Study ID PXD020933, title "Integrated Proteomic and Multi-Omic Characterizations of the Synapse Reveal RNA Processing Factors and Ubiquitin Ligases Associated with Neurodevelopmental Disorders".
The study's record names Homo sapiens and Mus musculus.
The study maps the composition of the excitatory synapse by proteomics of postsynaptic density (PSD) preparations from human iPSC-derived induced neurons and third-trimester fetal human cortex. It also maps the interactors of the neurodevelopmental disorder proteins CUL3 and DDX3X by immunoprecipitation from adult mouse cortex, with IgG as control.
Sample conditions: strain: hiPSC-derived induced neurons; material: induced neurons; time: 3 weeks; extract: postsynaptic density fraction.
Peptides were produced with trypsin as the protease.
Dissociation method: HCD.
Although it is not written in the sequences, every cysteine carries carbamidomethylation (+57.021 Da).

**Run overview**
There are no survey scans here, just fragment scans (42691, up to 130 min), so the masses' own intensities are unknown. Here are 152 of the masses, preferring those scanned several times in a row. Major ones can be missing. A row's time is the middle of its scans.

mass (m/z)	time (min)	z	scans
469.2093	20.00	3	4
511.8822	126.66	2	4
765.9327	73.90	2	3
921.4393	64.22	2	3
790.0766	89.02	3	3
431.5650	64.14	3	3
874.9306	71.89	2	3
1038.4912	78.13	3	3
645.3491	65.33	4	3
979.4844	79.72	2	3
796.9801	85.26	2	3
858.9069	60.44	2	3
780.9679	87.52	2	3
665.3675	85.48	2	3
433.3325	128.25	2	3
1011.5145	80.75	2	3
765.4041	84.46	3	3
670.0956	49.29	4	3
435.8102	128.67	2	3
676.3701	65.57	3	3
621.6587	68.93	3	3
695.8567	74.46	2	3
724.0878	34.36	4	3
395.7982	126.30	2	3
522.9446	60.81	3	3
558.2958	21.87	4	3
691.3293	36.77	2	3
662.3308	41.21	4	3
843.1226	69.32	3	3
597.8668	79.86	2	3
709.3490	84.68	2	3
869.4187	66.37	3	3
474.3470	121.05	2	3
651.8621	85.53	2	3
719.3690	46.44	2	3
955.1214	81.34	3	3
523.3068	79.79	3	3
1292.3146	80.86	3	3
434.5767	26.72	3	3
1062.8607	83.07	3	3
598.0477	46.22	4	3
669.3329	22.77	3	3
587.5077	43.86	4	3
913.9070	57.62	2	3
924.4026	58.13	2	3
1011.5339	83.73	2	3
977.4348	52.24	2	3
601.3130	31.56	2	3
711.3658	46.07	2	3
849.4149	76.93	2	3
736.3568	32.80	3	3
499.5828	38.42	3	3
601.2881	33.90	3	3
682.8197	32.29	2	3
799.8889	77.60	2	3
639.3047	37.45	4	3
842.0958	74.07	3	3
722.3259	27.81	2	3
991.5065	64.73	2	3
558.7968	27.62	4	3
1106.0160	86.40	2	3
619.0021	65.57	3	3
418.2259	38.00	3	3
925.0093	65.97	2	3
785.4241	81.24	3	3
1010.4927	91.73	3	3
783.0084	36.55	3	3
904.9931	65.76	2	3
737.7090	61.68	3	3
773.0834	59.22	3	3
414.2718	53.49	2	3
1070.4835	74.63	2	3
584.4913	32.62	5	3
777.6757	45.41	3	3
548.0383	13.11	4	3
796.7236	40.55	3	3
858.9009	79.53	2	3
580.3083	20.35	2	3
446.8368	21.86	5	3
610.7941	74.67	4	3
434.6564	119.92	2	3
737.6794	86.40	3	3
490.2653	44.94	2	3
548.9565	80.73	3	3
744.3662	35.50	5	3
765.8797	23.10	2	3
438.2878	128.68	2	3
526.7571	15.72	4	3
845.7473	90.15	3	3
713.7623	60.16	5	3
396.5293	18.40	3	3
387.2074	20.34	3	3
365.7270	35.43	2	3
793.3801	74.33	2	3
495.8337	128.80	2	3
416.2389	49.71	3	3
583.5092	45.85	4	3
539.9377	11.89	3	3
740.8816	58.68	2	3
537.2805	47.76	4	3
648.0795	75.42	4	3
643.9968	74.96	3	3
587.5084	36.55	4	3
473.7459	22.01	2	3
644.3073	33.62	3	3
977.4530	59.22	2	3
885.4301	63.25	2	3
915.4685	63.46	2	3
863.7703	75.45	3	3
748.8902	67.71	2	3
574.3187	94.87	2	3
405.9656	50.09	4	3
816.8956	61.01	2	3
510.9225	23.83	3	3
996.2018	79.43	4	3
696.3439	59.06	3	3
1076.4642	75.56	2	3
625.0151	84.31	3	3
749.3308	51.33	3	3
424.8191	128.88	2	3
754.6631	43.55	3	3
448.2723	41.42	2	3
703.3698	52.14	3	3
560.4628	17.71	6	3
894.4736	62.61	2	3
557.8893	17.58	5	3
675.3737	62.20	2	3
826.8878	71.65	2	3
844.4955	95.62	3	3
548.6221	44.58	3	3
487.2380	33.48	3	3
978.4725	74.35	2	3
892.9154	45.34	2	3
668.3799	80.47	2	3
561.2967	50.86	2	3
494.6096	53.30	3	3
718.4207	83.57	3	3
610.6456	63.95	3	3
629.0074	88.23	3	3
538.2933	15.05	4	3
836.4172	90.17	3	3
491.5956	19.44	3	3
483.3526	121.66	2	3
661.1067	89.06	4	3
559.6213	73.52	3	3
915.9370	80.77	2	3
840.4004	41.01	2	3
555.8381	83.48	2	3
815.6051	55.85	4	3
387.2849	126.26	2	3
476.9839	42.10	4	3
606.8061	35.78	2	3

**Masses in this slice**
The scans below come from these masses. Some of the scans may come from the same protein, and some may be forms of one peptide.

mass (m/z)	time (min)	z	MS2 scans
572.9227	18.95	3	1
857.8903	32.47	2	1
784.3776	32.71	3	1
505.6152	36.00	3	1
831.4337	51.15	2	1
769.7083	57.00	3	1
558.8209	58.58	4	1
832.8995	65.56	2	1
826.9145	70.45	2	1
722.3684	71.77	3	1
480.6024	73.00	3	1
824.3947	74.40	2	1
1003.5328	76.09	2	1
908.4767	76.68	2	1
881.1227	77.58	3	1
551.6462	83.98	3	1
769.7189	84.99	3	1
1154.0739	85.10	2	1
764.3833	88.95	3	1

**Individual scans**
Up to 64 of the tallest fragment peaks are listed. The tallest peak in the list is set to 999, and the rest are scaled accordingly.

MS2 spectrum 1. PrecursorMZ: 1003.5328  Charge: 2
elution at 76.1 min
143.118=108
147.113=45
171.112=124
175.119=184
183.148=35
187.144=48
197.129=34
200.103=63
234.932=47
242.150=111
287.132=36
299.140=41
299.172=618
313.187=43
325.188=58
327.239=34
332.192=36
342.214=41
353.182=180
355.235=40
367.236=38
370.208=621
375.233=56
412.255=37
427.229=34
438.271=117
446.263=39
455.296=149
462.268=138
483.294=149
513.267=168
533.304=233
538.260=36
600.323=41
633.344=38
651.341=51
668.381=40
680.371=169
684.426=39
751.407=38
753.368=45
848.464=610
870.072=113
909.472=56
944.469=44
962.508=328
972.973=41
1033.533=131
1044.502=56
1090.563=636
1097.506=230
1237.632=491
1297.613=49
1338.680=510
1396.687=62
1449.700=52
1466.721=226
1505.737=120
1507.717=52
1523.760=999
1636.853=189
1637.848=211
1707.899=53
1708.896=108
Proposed sequence: GLQALGQTFGANPAFASSLR
P(correct): 99%
Assigned peaks: 143.118 a2+, 171.112 b2+, 175.119 y1+, 200.103 internal-QA, 242.150 internal-LQ, 287.132 internal-GQT, 299.172 b3+, 313.187 internal-LQA, 342.214 a4+, 353.182 b4-NH3+, 370.208 b4+, 375.233 y3+, 455.296 a5+, 462.268 y4+, 483.294 b5+, 533.304 y5+, 651.341 b7-NH3+, 668.381 b7+, 680.371 y6+, 751.407 y7+, 753.368 y15-H2O++, 848.464 y8+, 909.472 y18-H2O++, 962.508 y9+, 1033.533 y10+, 1090.563 y11+, 1237.632 y12+, 1338.680 y13+, 1449.700 y14-NH3+, 1466.721 y14+, 1505.737 y15-H2O+, 1523.760 y15+, 1636.853 y16+, 1637.848 y16+ isotope, 1707.899 y17+, 1708.896 y17+ isotope

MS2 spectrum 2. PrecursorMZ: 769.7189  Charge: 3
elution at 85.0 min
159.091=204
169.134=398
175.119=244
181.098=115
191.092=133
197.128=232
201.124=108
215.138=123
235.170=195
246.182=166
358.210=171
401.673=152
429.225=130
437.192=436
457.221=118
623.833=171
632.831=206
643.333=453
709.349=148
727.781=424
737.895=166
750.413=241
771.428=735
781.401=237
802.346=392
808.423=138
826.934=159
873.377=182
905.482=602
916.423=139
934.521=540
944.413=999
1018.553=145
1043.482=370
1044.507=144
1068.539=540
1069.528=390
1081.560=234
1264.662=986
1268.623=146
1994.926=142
Proposed sequence: VPM(ox)GSGQEAAVPVTWTEIFSGK
P(correct): 90%
Assigned peaks: 159.091 imm W, 169.134 a2+, 197.128 b2+, 201.124 internal-VT, 623.833 y11-H2O++, 632.831 y11++, 781.401 y7+, 802.346 b8+, 873.377 b9+, 916.423 a10+, 944.413 b10+, 1043.482 b11+, 1068.539 y9+, 1264.662 y11+

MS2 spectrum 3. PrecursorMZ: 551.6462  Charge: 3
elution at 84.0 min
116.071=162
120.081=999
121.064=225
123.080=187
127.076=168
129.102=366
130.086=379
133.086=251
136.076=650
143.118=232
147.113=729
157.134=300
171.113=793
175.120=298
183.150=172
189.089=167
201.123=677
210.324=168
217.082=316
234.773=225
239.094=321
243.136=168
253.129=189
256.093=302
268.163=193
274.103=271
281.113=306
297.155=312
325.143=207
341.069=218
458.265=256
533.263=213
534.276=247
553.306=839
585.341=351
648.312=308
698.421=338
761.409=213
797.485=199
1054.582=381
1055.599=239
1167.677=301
Proposed sequence: LGSEVLEQVLHTLSK
P(correct): 99%
Assigned peaks: 129.102 y1-H2O+, 130.086 y1-NH3+, 143.118 a2+, 147.113 y1+, 171.113 b2+, 256.093 internal-GSE-H2O, 274.103 internal-GSE, 585.341 y5+, 698.421 y6+, 797.485 y7+, 1054.582 y9+, 1167.677 y10+

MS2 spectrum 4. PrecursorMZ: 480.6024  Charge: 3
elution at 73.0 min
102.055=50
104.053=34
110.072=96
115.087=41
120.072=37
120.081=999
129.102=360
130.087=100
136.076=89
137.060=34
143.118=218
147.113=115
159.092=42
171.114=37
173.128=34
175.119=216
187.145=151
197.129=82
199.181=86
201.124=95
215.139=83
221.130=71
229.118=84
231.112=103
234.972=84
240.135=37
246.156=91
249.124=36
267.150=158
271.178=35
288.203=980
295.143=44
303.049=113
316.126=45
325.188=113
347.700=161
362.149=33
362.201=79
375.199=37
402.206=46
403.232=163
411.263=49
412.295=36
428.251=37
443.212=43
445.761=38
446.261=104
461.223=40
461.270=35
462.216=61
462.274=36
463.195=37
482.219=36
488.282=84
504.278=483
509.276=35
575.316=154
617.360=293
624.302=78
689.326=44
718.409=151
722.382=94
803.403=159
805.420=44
Proposed sequence: GLKEFFTLTDLR
P(correct): 99%
Assigned peaks: 102.055 imm E, 120.081 imm F, 143.118 a2+, 171.114 b2+, 175.119 y1+, 187.145 internal-TL-CO, 197.129 internal-TL-H2O, 201.124 internal-DL-CO, 215.139 internal-TL, 221.130 internal-FT-CO, 229.118 internal-DL, 231.112 internal-FT-H2O, 249.124 internal-FT, 267.150 internal-FF-CO, 271.178 y2-NH3+, 288.203 y2+, 295.143 internal-FF, 403.232 y3+, 428.251 b4+, 504.278 y4+, 509.276 internal-FFTL, 575.316 b5+, 617.360 y5+, 718.409 y6+, 722.382 b6+, 805.420 b7-H2O+

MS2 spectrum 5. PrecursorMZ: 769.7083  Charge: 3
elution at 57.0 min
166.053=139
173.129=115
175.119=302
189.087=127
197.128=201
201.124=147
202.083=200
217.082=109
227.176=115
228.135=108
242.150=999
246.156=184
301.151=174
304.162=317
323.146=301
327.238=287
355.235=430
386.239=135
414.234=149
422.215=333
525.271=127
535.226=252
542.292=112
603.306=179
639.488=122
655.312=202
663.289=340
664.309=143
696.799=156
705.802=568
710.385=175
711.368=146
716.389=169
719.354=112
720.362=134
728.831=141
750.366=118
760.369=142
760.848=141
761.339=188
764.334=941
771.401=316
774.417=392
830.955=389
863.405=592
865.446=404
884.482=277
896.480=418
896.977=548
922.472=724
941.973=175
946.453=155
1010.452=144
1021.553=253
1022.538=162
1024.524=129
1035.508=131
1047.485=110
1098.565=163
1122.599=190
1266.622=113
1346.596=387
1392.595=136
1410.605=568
Proposed sequence: no reliable match
Part of the spectrum fits: GALILSNVQPSDTM(ox)VTQCEAR, charge 3, m/z 769.37; its peaks: 175.119 y1+, 242.150 b3+, 246.156 y2+, 355.235 b4+, 535.226 y4+, 663.289 y5+, 764.334 y6+, 863.405 y7+, 1410.605 y12+

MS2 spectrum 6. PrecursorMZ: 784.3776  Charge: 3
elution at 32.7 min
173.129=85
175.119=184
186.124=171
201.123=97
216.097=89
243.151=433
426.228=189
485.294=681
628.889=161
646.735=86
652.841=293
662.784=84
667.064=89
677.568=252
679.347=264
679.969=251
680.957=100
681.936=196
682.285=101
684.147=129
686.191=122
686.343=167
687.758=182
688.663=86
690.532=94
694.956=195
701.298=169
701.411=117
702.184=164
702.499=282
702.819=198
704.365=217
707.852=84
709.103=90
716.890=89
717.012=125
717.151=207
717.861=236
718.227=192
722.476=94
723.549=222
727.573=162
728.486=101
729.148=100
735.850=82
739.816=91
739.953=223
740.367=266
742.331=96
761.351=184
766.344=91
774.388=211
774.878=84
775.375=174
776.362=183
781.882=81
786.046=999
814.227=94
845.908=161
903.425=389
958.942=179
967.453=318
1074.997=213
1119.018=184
Proposed sequence: LSSQQDQEEPEVQGPPDPGRR isolated at M+2
P(correct): 90%
Assigned peaks: 173.129 a2+, 175.119 y1+, 201.123 b2+, 243.151 y4++, 426.228 y8++, 485.294 y4+, 652.841 y12++, 781.882 y14++, 845.908 y15++, 903.425 y16++, 958.942 y17-NH3++, 967.453 y17++, 1074.997 y19++

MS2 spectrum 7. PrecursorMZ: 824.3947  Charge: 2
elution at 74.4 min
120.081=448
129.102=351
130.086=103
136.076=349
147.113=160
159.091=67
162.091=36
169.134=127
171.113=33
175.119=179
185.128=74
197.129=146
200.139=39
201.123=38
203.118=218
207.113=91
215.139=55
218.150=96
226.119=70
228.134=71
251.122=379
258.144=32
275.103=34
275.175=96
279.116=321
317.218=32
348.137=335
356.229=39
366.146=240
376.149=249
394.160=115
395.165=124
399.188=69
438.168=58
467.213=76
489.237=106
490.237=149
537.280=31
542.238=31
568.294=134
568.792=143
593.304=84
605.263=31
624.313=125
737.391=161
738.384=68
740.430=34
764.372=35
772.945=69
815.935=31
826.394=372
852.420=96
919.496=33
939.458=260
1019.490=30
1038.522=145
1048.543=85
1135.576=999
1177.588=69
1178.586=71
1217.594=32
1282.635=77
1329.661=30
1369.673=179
Proposed sequence: FMSFPVSDISQAYR
P(correct): 99%
Assigned peaks: 120.081 imm F, 136.076 imm Y, 169.134 internal-PV-CO, 175.119 y1+, 197.129 internal-PV, 201.123 internal-IS, 251.122 a2+, 279.116 b2+, 348.137 b3-H2O+, 366.146 b3+, 399.188 internal-PVSD, 537.280 y4+, 568.294 y10++, 568.792 y10++ isotope, 624.313 y5+, 737.391 y6+, 852.420 y7+, 939.458 y8+, 1038.522 y9+, 1135.576 y10+, 1282.635 y11+, 1369.673 y12+

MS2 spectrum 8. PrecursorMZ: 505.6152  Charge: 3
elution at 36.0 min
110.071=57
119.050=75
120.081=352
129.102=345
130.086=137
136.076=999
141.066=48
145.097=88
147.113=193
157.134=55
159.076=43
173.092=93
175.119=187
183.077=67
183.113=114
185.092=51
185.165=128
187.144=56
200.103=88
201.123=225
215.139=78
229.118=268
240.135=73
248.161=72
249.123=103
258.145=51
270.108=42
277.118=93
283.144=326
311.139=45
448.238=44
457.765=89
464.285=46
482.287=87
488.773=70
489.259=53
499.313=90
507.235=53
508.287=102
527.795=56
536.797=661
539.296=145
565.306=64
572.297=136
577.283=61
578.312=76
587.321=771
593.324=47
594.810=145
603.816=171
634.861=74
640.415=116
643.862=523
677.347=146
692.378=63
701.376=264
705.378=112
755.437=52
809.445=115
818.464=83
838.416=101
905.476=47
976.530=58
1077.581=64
Proposed sequence: LDLTGTSGTAVPARR
P(correct): 99%
Assigned peaks: 175.119 y1+, 201.123 a2+, 229.118 b2+, 457.765 y9++, 482.287 y4-NH3+, 499.313 y4+, 508.287 y10++, 527.795 y11-H2O++, 536.797 y11++, 578.312 y12-H2O++, 587.321 y12++, 634.861 y13-H2O++, 643.862 y13++, 701.376 y14++

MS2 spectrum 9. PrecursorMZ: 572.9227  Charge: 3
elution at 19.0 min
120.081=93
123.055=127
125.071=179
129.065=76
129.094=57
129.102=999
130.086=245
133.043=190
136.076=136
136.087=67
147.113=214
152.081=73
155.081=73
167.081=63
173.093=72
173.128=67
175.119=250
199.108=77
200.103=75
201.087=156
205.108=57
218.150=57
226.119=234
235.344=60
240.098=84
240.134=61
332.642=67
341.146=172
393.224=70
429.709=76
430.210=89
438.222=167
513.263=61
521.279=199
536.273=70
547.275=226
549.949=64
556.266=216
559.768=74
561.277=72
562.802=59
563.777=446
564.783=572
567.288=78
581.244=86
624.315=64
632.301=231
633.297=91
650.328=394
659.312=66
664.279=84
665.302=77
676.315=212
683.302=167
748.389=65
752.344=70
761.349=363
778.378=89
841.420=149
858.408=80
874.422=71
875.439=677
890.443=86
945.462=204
Proposed sequence: NNHSQTCPQEQAFR
P(correct): 99%
Assigned peaks: 120.081 imm F, 133.043 imm C(cam), 175.119 y1+, 332.642 b6-H2O++, 393.224 y3+, 429.709 y7-NH3++, 438.222 y7++, 521.279 y4+, 581.244 b5+, 633.297 y5-NH3+, 650.328 y5+, 664.279 b6-H2O+, 676.315 y11++, 761.349 y6-NH3+, 778.378 y6+, 858.408 y7-NH3+, 875.439 y7+

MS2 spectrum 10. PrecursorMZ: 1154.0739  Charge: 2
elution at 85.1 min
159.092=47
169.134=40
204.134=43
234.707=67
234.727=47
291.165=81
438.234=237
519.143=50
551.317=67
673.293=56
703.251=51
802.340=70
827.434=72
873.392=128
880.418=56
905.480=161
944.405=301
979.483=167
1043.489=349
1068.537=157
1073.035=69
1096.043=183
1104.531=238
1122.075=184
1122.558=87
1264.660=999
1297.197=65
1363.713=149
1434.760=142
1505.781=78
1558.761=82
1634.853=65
The same neutral mass as scan 2, at another charge and at about the same time. Shared peaks include scan 2's b8+, b9+, b10+, b11+, y9+ and y11+.
Proposed sequence: VPM(ox)GSGQEAAVPVTWTEIFSGK
P(correct): 99%
Assigned peaks: 159.092 imm W, 169.134 a2+, 204.134 y2+, 291.165 y3+, 438.234 y4+, 551.317 y5+, 673.293 b7+, 802.340 b8+, 873.392 b9+, 880.418 b10-CH4SO+, 944.405 b10+, 979.483 b11-CH4SO+, 1043.489 b11+, 1068.537 y9+, 1104.531 y21++, 1122.075 p-CH4SO++, 1264.660 y11+, 1363.713 y12+, 1434.760 y13+, 1505.781 y14+, 1634.853 y15+

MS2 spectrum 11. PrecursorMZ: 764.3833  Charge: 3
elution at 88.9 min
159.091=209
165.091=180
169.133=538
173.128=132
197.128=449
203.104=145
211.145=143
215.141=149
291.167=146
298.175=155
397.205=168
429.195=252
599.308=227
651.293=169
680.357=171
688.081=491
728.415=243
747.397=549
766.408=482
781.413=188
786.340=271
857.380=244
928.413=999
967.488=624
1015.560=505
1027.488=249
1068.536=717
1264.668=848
Against scan 10, this peptide measures about 16.01 Da lighter. Shared peaks include that scan's y3+, y9+ and y11+. Shifted by that mass: scan 10's b8+ to 786.340, b9+ to 857.380, b10+ to 928.413, b11+ to 1027.488.
Proposed sequence: VPMGSGQEAAVPVTWTEIFSGK
P(correct): 90%
Assigned peaks: 159.091 imm W, 169.133 a2+, 197.128 b2+, 291.167 y3+, 298.175 internal-PVT, 680.357 y6+, 781.413 y7+, 786.340 b8+, 857.380 b9+, 928.413 b10+, 967.488 y8+, 1027.488 b11+, 1068.536 y9+, 1264.668 y11+

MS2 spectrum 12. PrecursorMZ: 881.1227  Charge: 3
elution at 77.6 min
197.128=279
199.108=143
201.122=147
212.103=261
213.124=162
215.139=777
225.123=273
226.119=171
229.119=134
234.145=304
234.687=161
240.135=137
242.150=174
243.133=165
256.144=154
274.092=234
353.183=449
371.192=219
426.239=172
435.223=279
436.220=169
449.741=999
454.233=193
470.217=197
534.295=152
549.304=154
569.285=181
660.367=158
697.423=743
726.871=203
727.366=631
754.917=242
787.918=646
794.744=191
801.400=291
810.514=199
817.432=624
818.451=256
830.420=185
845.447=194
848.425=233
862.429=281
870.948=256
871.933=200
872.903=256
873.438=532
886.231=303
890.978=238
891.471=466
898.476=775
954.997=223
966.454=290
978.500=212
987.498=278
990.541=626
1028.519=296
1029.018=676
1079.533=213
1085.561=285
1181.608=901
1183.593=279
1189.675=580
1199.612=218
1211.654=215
Proposed sequence: EIQTLM(ox)QFGDTEIKATAIDIATSK isolated at M+1
P(correct): 90%
Assigned peaks: 215.139 a2+, 225.123 b2-H2O+, 234.145 y2+, 243.133 b2+, 353.183 b3-H2O+, 371.192 b3+, 454.233 b4-H2O+, 817.432 y16++, 818.451 y8+, 890.978 y17++, 954.997 y18++, 990.541 y10+, 1028.519 y19++, 1029.018 y19++ isotope, 1199.612 y22++

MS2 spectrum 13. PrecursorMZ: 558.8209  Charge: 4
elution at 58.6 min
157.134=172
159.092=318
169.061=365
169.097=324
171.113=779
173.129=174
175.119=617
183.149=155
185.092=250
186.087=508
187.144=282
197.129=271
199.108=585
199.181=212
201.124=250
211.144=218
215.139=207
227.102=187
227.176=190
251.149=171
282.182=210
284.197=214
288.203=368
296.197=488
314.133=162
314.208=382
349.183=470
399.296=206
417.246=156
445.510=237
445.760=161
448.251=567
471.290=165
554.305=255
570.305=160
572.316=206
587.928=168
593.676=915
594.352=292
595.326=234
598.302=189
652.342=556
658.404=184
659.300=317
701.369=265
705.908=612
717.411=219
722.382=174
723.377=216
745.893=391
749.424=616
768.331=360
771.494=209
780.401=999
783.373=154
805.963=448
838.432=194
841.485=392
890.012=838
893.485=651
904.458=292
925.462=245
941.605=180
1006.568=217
Proposed sequence: AALPTPALSPEDKAVLQNLKR
P(correct): 90%
Assigned peaks: 175.119 y1+, 282.182 internal-ALP, 284.197 internal-AVL, 314.133 internal-SPE, 593.676 y16+++, 658.404 y5+, 705.908 y12++, 749.424 y13++, 805.963 y14++, 841.485 y15++, 890.012 y16++

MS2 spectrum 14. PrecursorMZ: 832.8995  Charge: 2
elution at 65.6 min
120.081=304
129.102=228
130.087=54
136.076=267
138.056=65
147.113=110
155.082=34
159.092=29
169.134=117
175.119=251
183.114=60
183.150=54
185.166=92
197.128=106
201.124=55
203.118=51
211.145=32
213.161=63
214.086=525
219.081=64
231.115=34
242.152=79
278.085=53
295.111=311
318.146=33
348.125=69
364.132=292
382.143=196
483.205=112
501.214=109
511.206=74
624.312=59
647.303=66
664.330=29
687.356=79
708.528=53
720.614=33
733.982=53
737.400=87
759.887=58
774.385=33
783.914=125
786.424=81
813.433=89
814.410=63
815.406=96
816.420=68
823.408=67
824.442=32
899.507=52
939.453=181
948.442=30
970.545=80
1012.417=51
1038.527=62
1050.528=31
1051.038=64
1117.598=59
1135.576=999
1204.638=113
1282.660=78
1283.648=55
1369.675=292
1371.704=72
Proposed sequence: FM(ox)SFPVSDISQAYR isolated at M+1
P(correct): 99%
Assigned peaks: 120.081 imm F, 136.076 imm Y, 169.134 internal-PV-CO, 175.119 y1+, 183.114 internal-IS-H2O, 197.128 internal-PV, 201.124 internal-IS, 231.115 b2-CH4SO+, 295.111 b2+, 318.146 b3-CH4SO+, 364.132 b3-H2O+, 382.143 b3+, 511.206 b4-H2O+, 624.312 y5+, 737.400 y6+, 939.453 y8+, 1038.527 y9+, 1135.576 y10+, 1369.675 y12+

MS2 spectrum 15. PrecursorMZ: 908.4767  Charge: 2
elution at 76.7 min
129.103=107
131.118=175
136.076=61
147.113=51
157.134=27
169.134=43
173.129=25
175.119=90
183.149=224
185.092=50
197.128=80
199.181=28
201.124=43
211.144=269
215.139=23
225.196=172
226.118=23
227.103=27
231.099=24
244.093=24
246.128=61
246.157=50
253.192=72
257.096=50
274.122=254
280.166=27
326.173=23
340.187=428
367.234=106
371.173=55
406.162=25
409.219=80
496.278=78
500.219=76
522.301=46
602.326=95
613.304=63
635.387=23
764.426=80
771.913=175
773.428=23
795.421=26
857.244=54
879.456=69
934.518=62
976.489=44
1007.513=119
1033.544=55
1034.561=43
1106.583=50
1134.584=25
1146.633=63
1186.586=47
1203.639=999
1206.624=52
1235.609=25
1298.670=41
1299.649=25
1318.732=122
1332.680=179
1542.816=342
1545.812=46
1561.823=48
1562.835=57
Proposed sequence: LCPLEPVQDELLYAR
P(correct): 90%
Assigned peaks: 136.076 imm Y, 169.134 internal-PV-CO, 175.119 y1+, 183.149 internal-PL-CO, 197.128 internal-PV, 211.144 internal-PL, 227.103 internal-EP, 244.093 internal-QD, 246.128 a2+, 246.157 y2+, 274.122 b2+, 326.173 internal-EPV, 340.187 internal-PLE, 371.173 b3+, 409.219 y3+, 500.219 internal-CPLE, 522.301 y4+, 602.326 y10++, 613.304 b5+, 635.387 y5+, 764.426 y6+, 771.913 y13++, 879.456 y7+, 1007.513 y8+, 1106.583 y9+, 1203.639 y10+, 1332.680 y11+, 1542.816 y13+

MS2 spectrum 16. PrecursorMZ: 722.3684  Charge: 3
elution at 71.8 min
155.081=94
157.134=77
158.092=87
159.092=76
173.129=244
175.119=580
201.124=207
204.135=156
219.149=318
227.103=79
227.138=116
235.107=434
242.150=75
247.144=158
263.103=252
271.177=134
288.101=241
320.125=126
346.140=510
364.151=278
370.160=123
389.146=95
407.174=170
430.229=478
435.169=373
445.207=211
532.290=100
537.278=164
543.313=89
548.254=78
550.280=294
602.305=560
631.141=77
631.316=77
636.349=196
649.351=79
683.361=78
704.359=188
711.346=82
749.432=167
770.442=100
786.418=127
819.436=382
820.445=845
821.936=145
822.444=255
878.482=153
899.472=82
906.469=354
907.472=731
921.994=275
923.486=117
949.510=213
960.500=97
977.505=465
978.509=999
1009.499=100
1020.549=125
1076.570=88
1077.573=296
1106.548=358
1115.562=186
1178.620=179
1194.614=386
Proposed sequence: unassigned

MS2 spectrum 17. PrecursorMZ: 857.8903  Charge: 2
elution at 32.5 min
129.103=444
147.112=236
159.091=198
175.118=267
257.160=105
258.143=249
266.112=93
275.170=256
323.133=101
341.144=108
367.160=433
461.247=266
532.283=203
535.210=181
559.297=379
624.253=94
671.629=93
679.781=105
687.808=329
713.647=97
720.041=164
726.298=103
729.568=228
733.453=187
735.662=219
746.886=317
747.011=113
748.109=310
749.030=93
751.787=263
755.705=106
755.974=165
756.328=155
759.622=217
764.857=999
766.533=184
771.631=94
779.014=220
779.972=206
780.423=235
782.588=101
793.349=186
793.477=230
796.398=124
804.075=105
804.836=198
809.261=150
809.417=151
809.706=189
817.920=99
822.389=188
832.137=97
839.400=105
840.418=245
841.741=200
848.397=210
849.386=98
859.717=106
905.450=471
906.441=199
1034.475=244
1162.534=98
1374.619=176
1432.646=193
Proposed sequence: EGPGPDQEGSTQAWQK
P(correct): 99%
Assigned peaks: 129.103 y1-H2O+, 147.112 y1+, 159.091 imm W, 257.160 y2-H2O+, 258.143 y2-NH3+, 266.112 b3-H2O+, 275.170 y2+, 323.133 b4-H2O+, 341.144 b4+, 367.160 internal-PGPD, 461.247 y3+, 532.283 y4+, 535.210 b6-H2O+, 687.808 y12++, 756.328 y14-NH3++, 764.857 y14++, 793.349 y15++, 905.450 y8+, 1034.475 y9+, 1162.534 y10+, 1374.619 y12+

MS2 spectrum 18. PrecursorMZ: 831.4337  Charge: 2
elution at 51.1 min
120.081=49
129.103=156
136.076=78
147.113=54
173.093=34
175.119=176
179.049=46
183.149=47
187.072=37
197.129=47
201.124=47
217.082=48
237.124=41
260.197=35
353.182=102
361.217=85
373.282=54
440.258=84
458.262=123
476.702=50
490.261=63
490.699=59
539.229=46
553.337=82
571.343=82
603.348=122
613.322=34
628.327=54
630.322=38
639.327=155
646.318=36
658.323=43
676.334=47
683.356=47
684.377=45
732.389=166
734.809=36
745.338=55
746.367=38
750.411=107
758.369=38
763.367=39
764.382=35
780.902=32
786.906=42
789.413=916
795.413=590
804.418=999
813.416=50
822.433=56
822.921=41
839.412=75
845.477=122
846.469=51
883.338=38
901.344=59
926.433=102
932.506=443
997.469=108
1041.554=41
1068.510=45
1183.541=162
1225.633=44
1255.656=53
Proposed sequence: unknown

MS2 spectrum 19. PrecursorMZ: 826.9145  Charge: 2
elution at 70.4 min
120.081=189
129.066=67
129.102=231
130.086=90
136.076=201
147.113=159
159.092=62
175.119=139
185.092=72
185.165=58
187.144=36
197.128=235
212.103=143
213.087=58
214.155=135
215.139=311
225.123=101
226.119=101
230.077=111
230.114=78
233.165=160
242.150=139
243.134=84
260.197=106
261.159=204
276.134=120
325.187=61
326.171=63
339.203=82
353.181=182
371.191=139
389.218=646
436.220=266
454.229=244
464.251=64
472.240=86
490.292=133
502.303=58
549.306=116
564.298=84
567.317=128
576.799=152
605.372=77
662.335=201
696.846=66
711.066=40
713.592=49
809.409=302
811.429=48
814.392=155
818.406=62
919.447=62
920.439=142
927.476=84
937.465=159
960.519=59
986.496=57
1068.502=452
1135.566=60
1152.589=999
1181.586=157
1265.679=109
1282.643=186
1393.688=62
Proposed sequence: EIQTLMQFGDTEIK
P(correct): 50%
Other possibilities: EIQTIMQFGDTEIK, probability 50%
Assigned peaks (top candidate): 120.081 imm F, 129.102 y1-H2O+, 130.086 y1-NH3+, 147.113 y1+, 212.103 internal-QT-H2O, 214.155 internal-IQ-CO, 215.139 a2+, 225.123 b2-H2O+, 230.114 internal-QT, 242.150 internal-IQ, 243.134 b2+, 260.197 y2+, 276.134 internal-QF, 353.181 b3-H2O+, 371.191 b3+, 454.229 b4-H2O+, 472.240 b4+, 490.292 y4+, 567.317 b5-H2O+, 662.335 y6+, 696.846 y12-H2O++, 809.409 y7+, 818.406 p-NH3++, 919.447 y8-H2O+, 920.439 y8-NH3+, 937.465 y8+, 1068.502 y9+, 1181.586 y10+, 1282.643 y11+
Probable co-eluting peptide: LFQIPQISYASTSAK, charge 2, m/z 827.45; its peaks: 261.159 b2+, 389.218 b3+, 502.303 b4+, 564.298 y6+, 814.392 y8+, 927.476 y9+, 1152.589 y11+, 1265.679 y12+

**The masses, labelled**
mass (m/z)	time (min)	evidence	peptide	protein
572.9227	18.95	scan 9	NNHSQTCPQEQAFR	CARMIL3
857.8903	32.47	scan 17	EGPGPDQEGSTQAWQK	CARMIL3
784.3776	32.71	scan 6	LSSQQDQEEPEVQGPPDPGRR isolated at M+2	CARMIL3
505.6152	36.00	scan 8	LDLTGTSGTAVPARR	HSPA12A
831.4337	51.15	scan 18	unassigned	-
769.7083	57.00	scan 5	unassigned	-
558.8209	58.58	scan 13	AALPTPALSPEDKAVLQNLKR	PTPN23
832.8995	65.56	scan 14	FM(ox)SFPVSDISQAYR isolated at M+1	CARMIL3
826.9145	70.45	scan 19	EIQTLMQFGDTEIK (I or L uncertain)	HSPA12A
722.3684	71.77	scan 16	unassigned	-
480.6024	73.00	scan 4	GLKEFFTLTDLR	NTNG2
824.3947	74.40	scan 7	FMSFPVSDISQAYR	CARMIL3
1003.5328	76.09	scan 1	GLQALGQTFGANPAFASSLR	CARMIL3
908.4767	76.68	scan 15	LCPLEPVQDELLYAR	CARMIL3
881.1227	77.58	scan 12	EIQTLM(ox)QFGDTEIKATAIDIATSK isolated at M+1	HSPA12A
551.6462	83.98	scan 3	LGSEVLEQVLHTLSK	CARMIL3
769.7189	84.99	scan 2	VPM(ox)GSGQEAAVPVTWTEIFSGK	PTPN23
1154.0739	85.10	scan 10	VPM(ox)GSGQEAAVPVTWTEIFSGK	PTPN23
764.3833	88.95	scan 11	VPMGSGQEAAVPVTWTEIFSGK	PTPN23

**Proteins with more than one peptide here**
- Scans 1, 3, 6, 7, 9, 14, 15 and 17: 7 peptides of Capping protein, Arp2/3 and myosin-I linker protein 3 (CARMIL3, Q8ND23). These scans cover residues 227-241, 318-337, 629-642, 662-675, 705-719, 1175-1190 and 1315-1335 of its 1372 residues.
- Scans 2, 10, 11 and 13: 2 peptides of Tyrosine-protein phosphatase non-receptor type 23 (PTPN23, Q9H3S7). These scans cover residues 82-103 and 538-558 of its 1636 residues.
- Scans 8, 12 and 19: 3 peptides of Heat shock 70 kDa protein 12A (HSPA12A, O43301). These scans cover residues 626-664 of its 675 residues.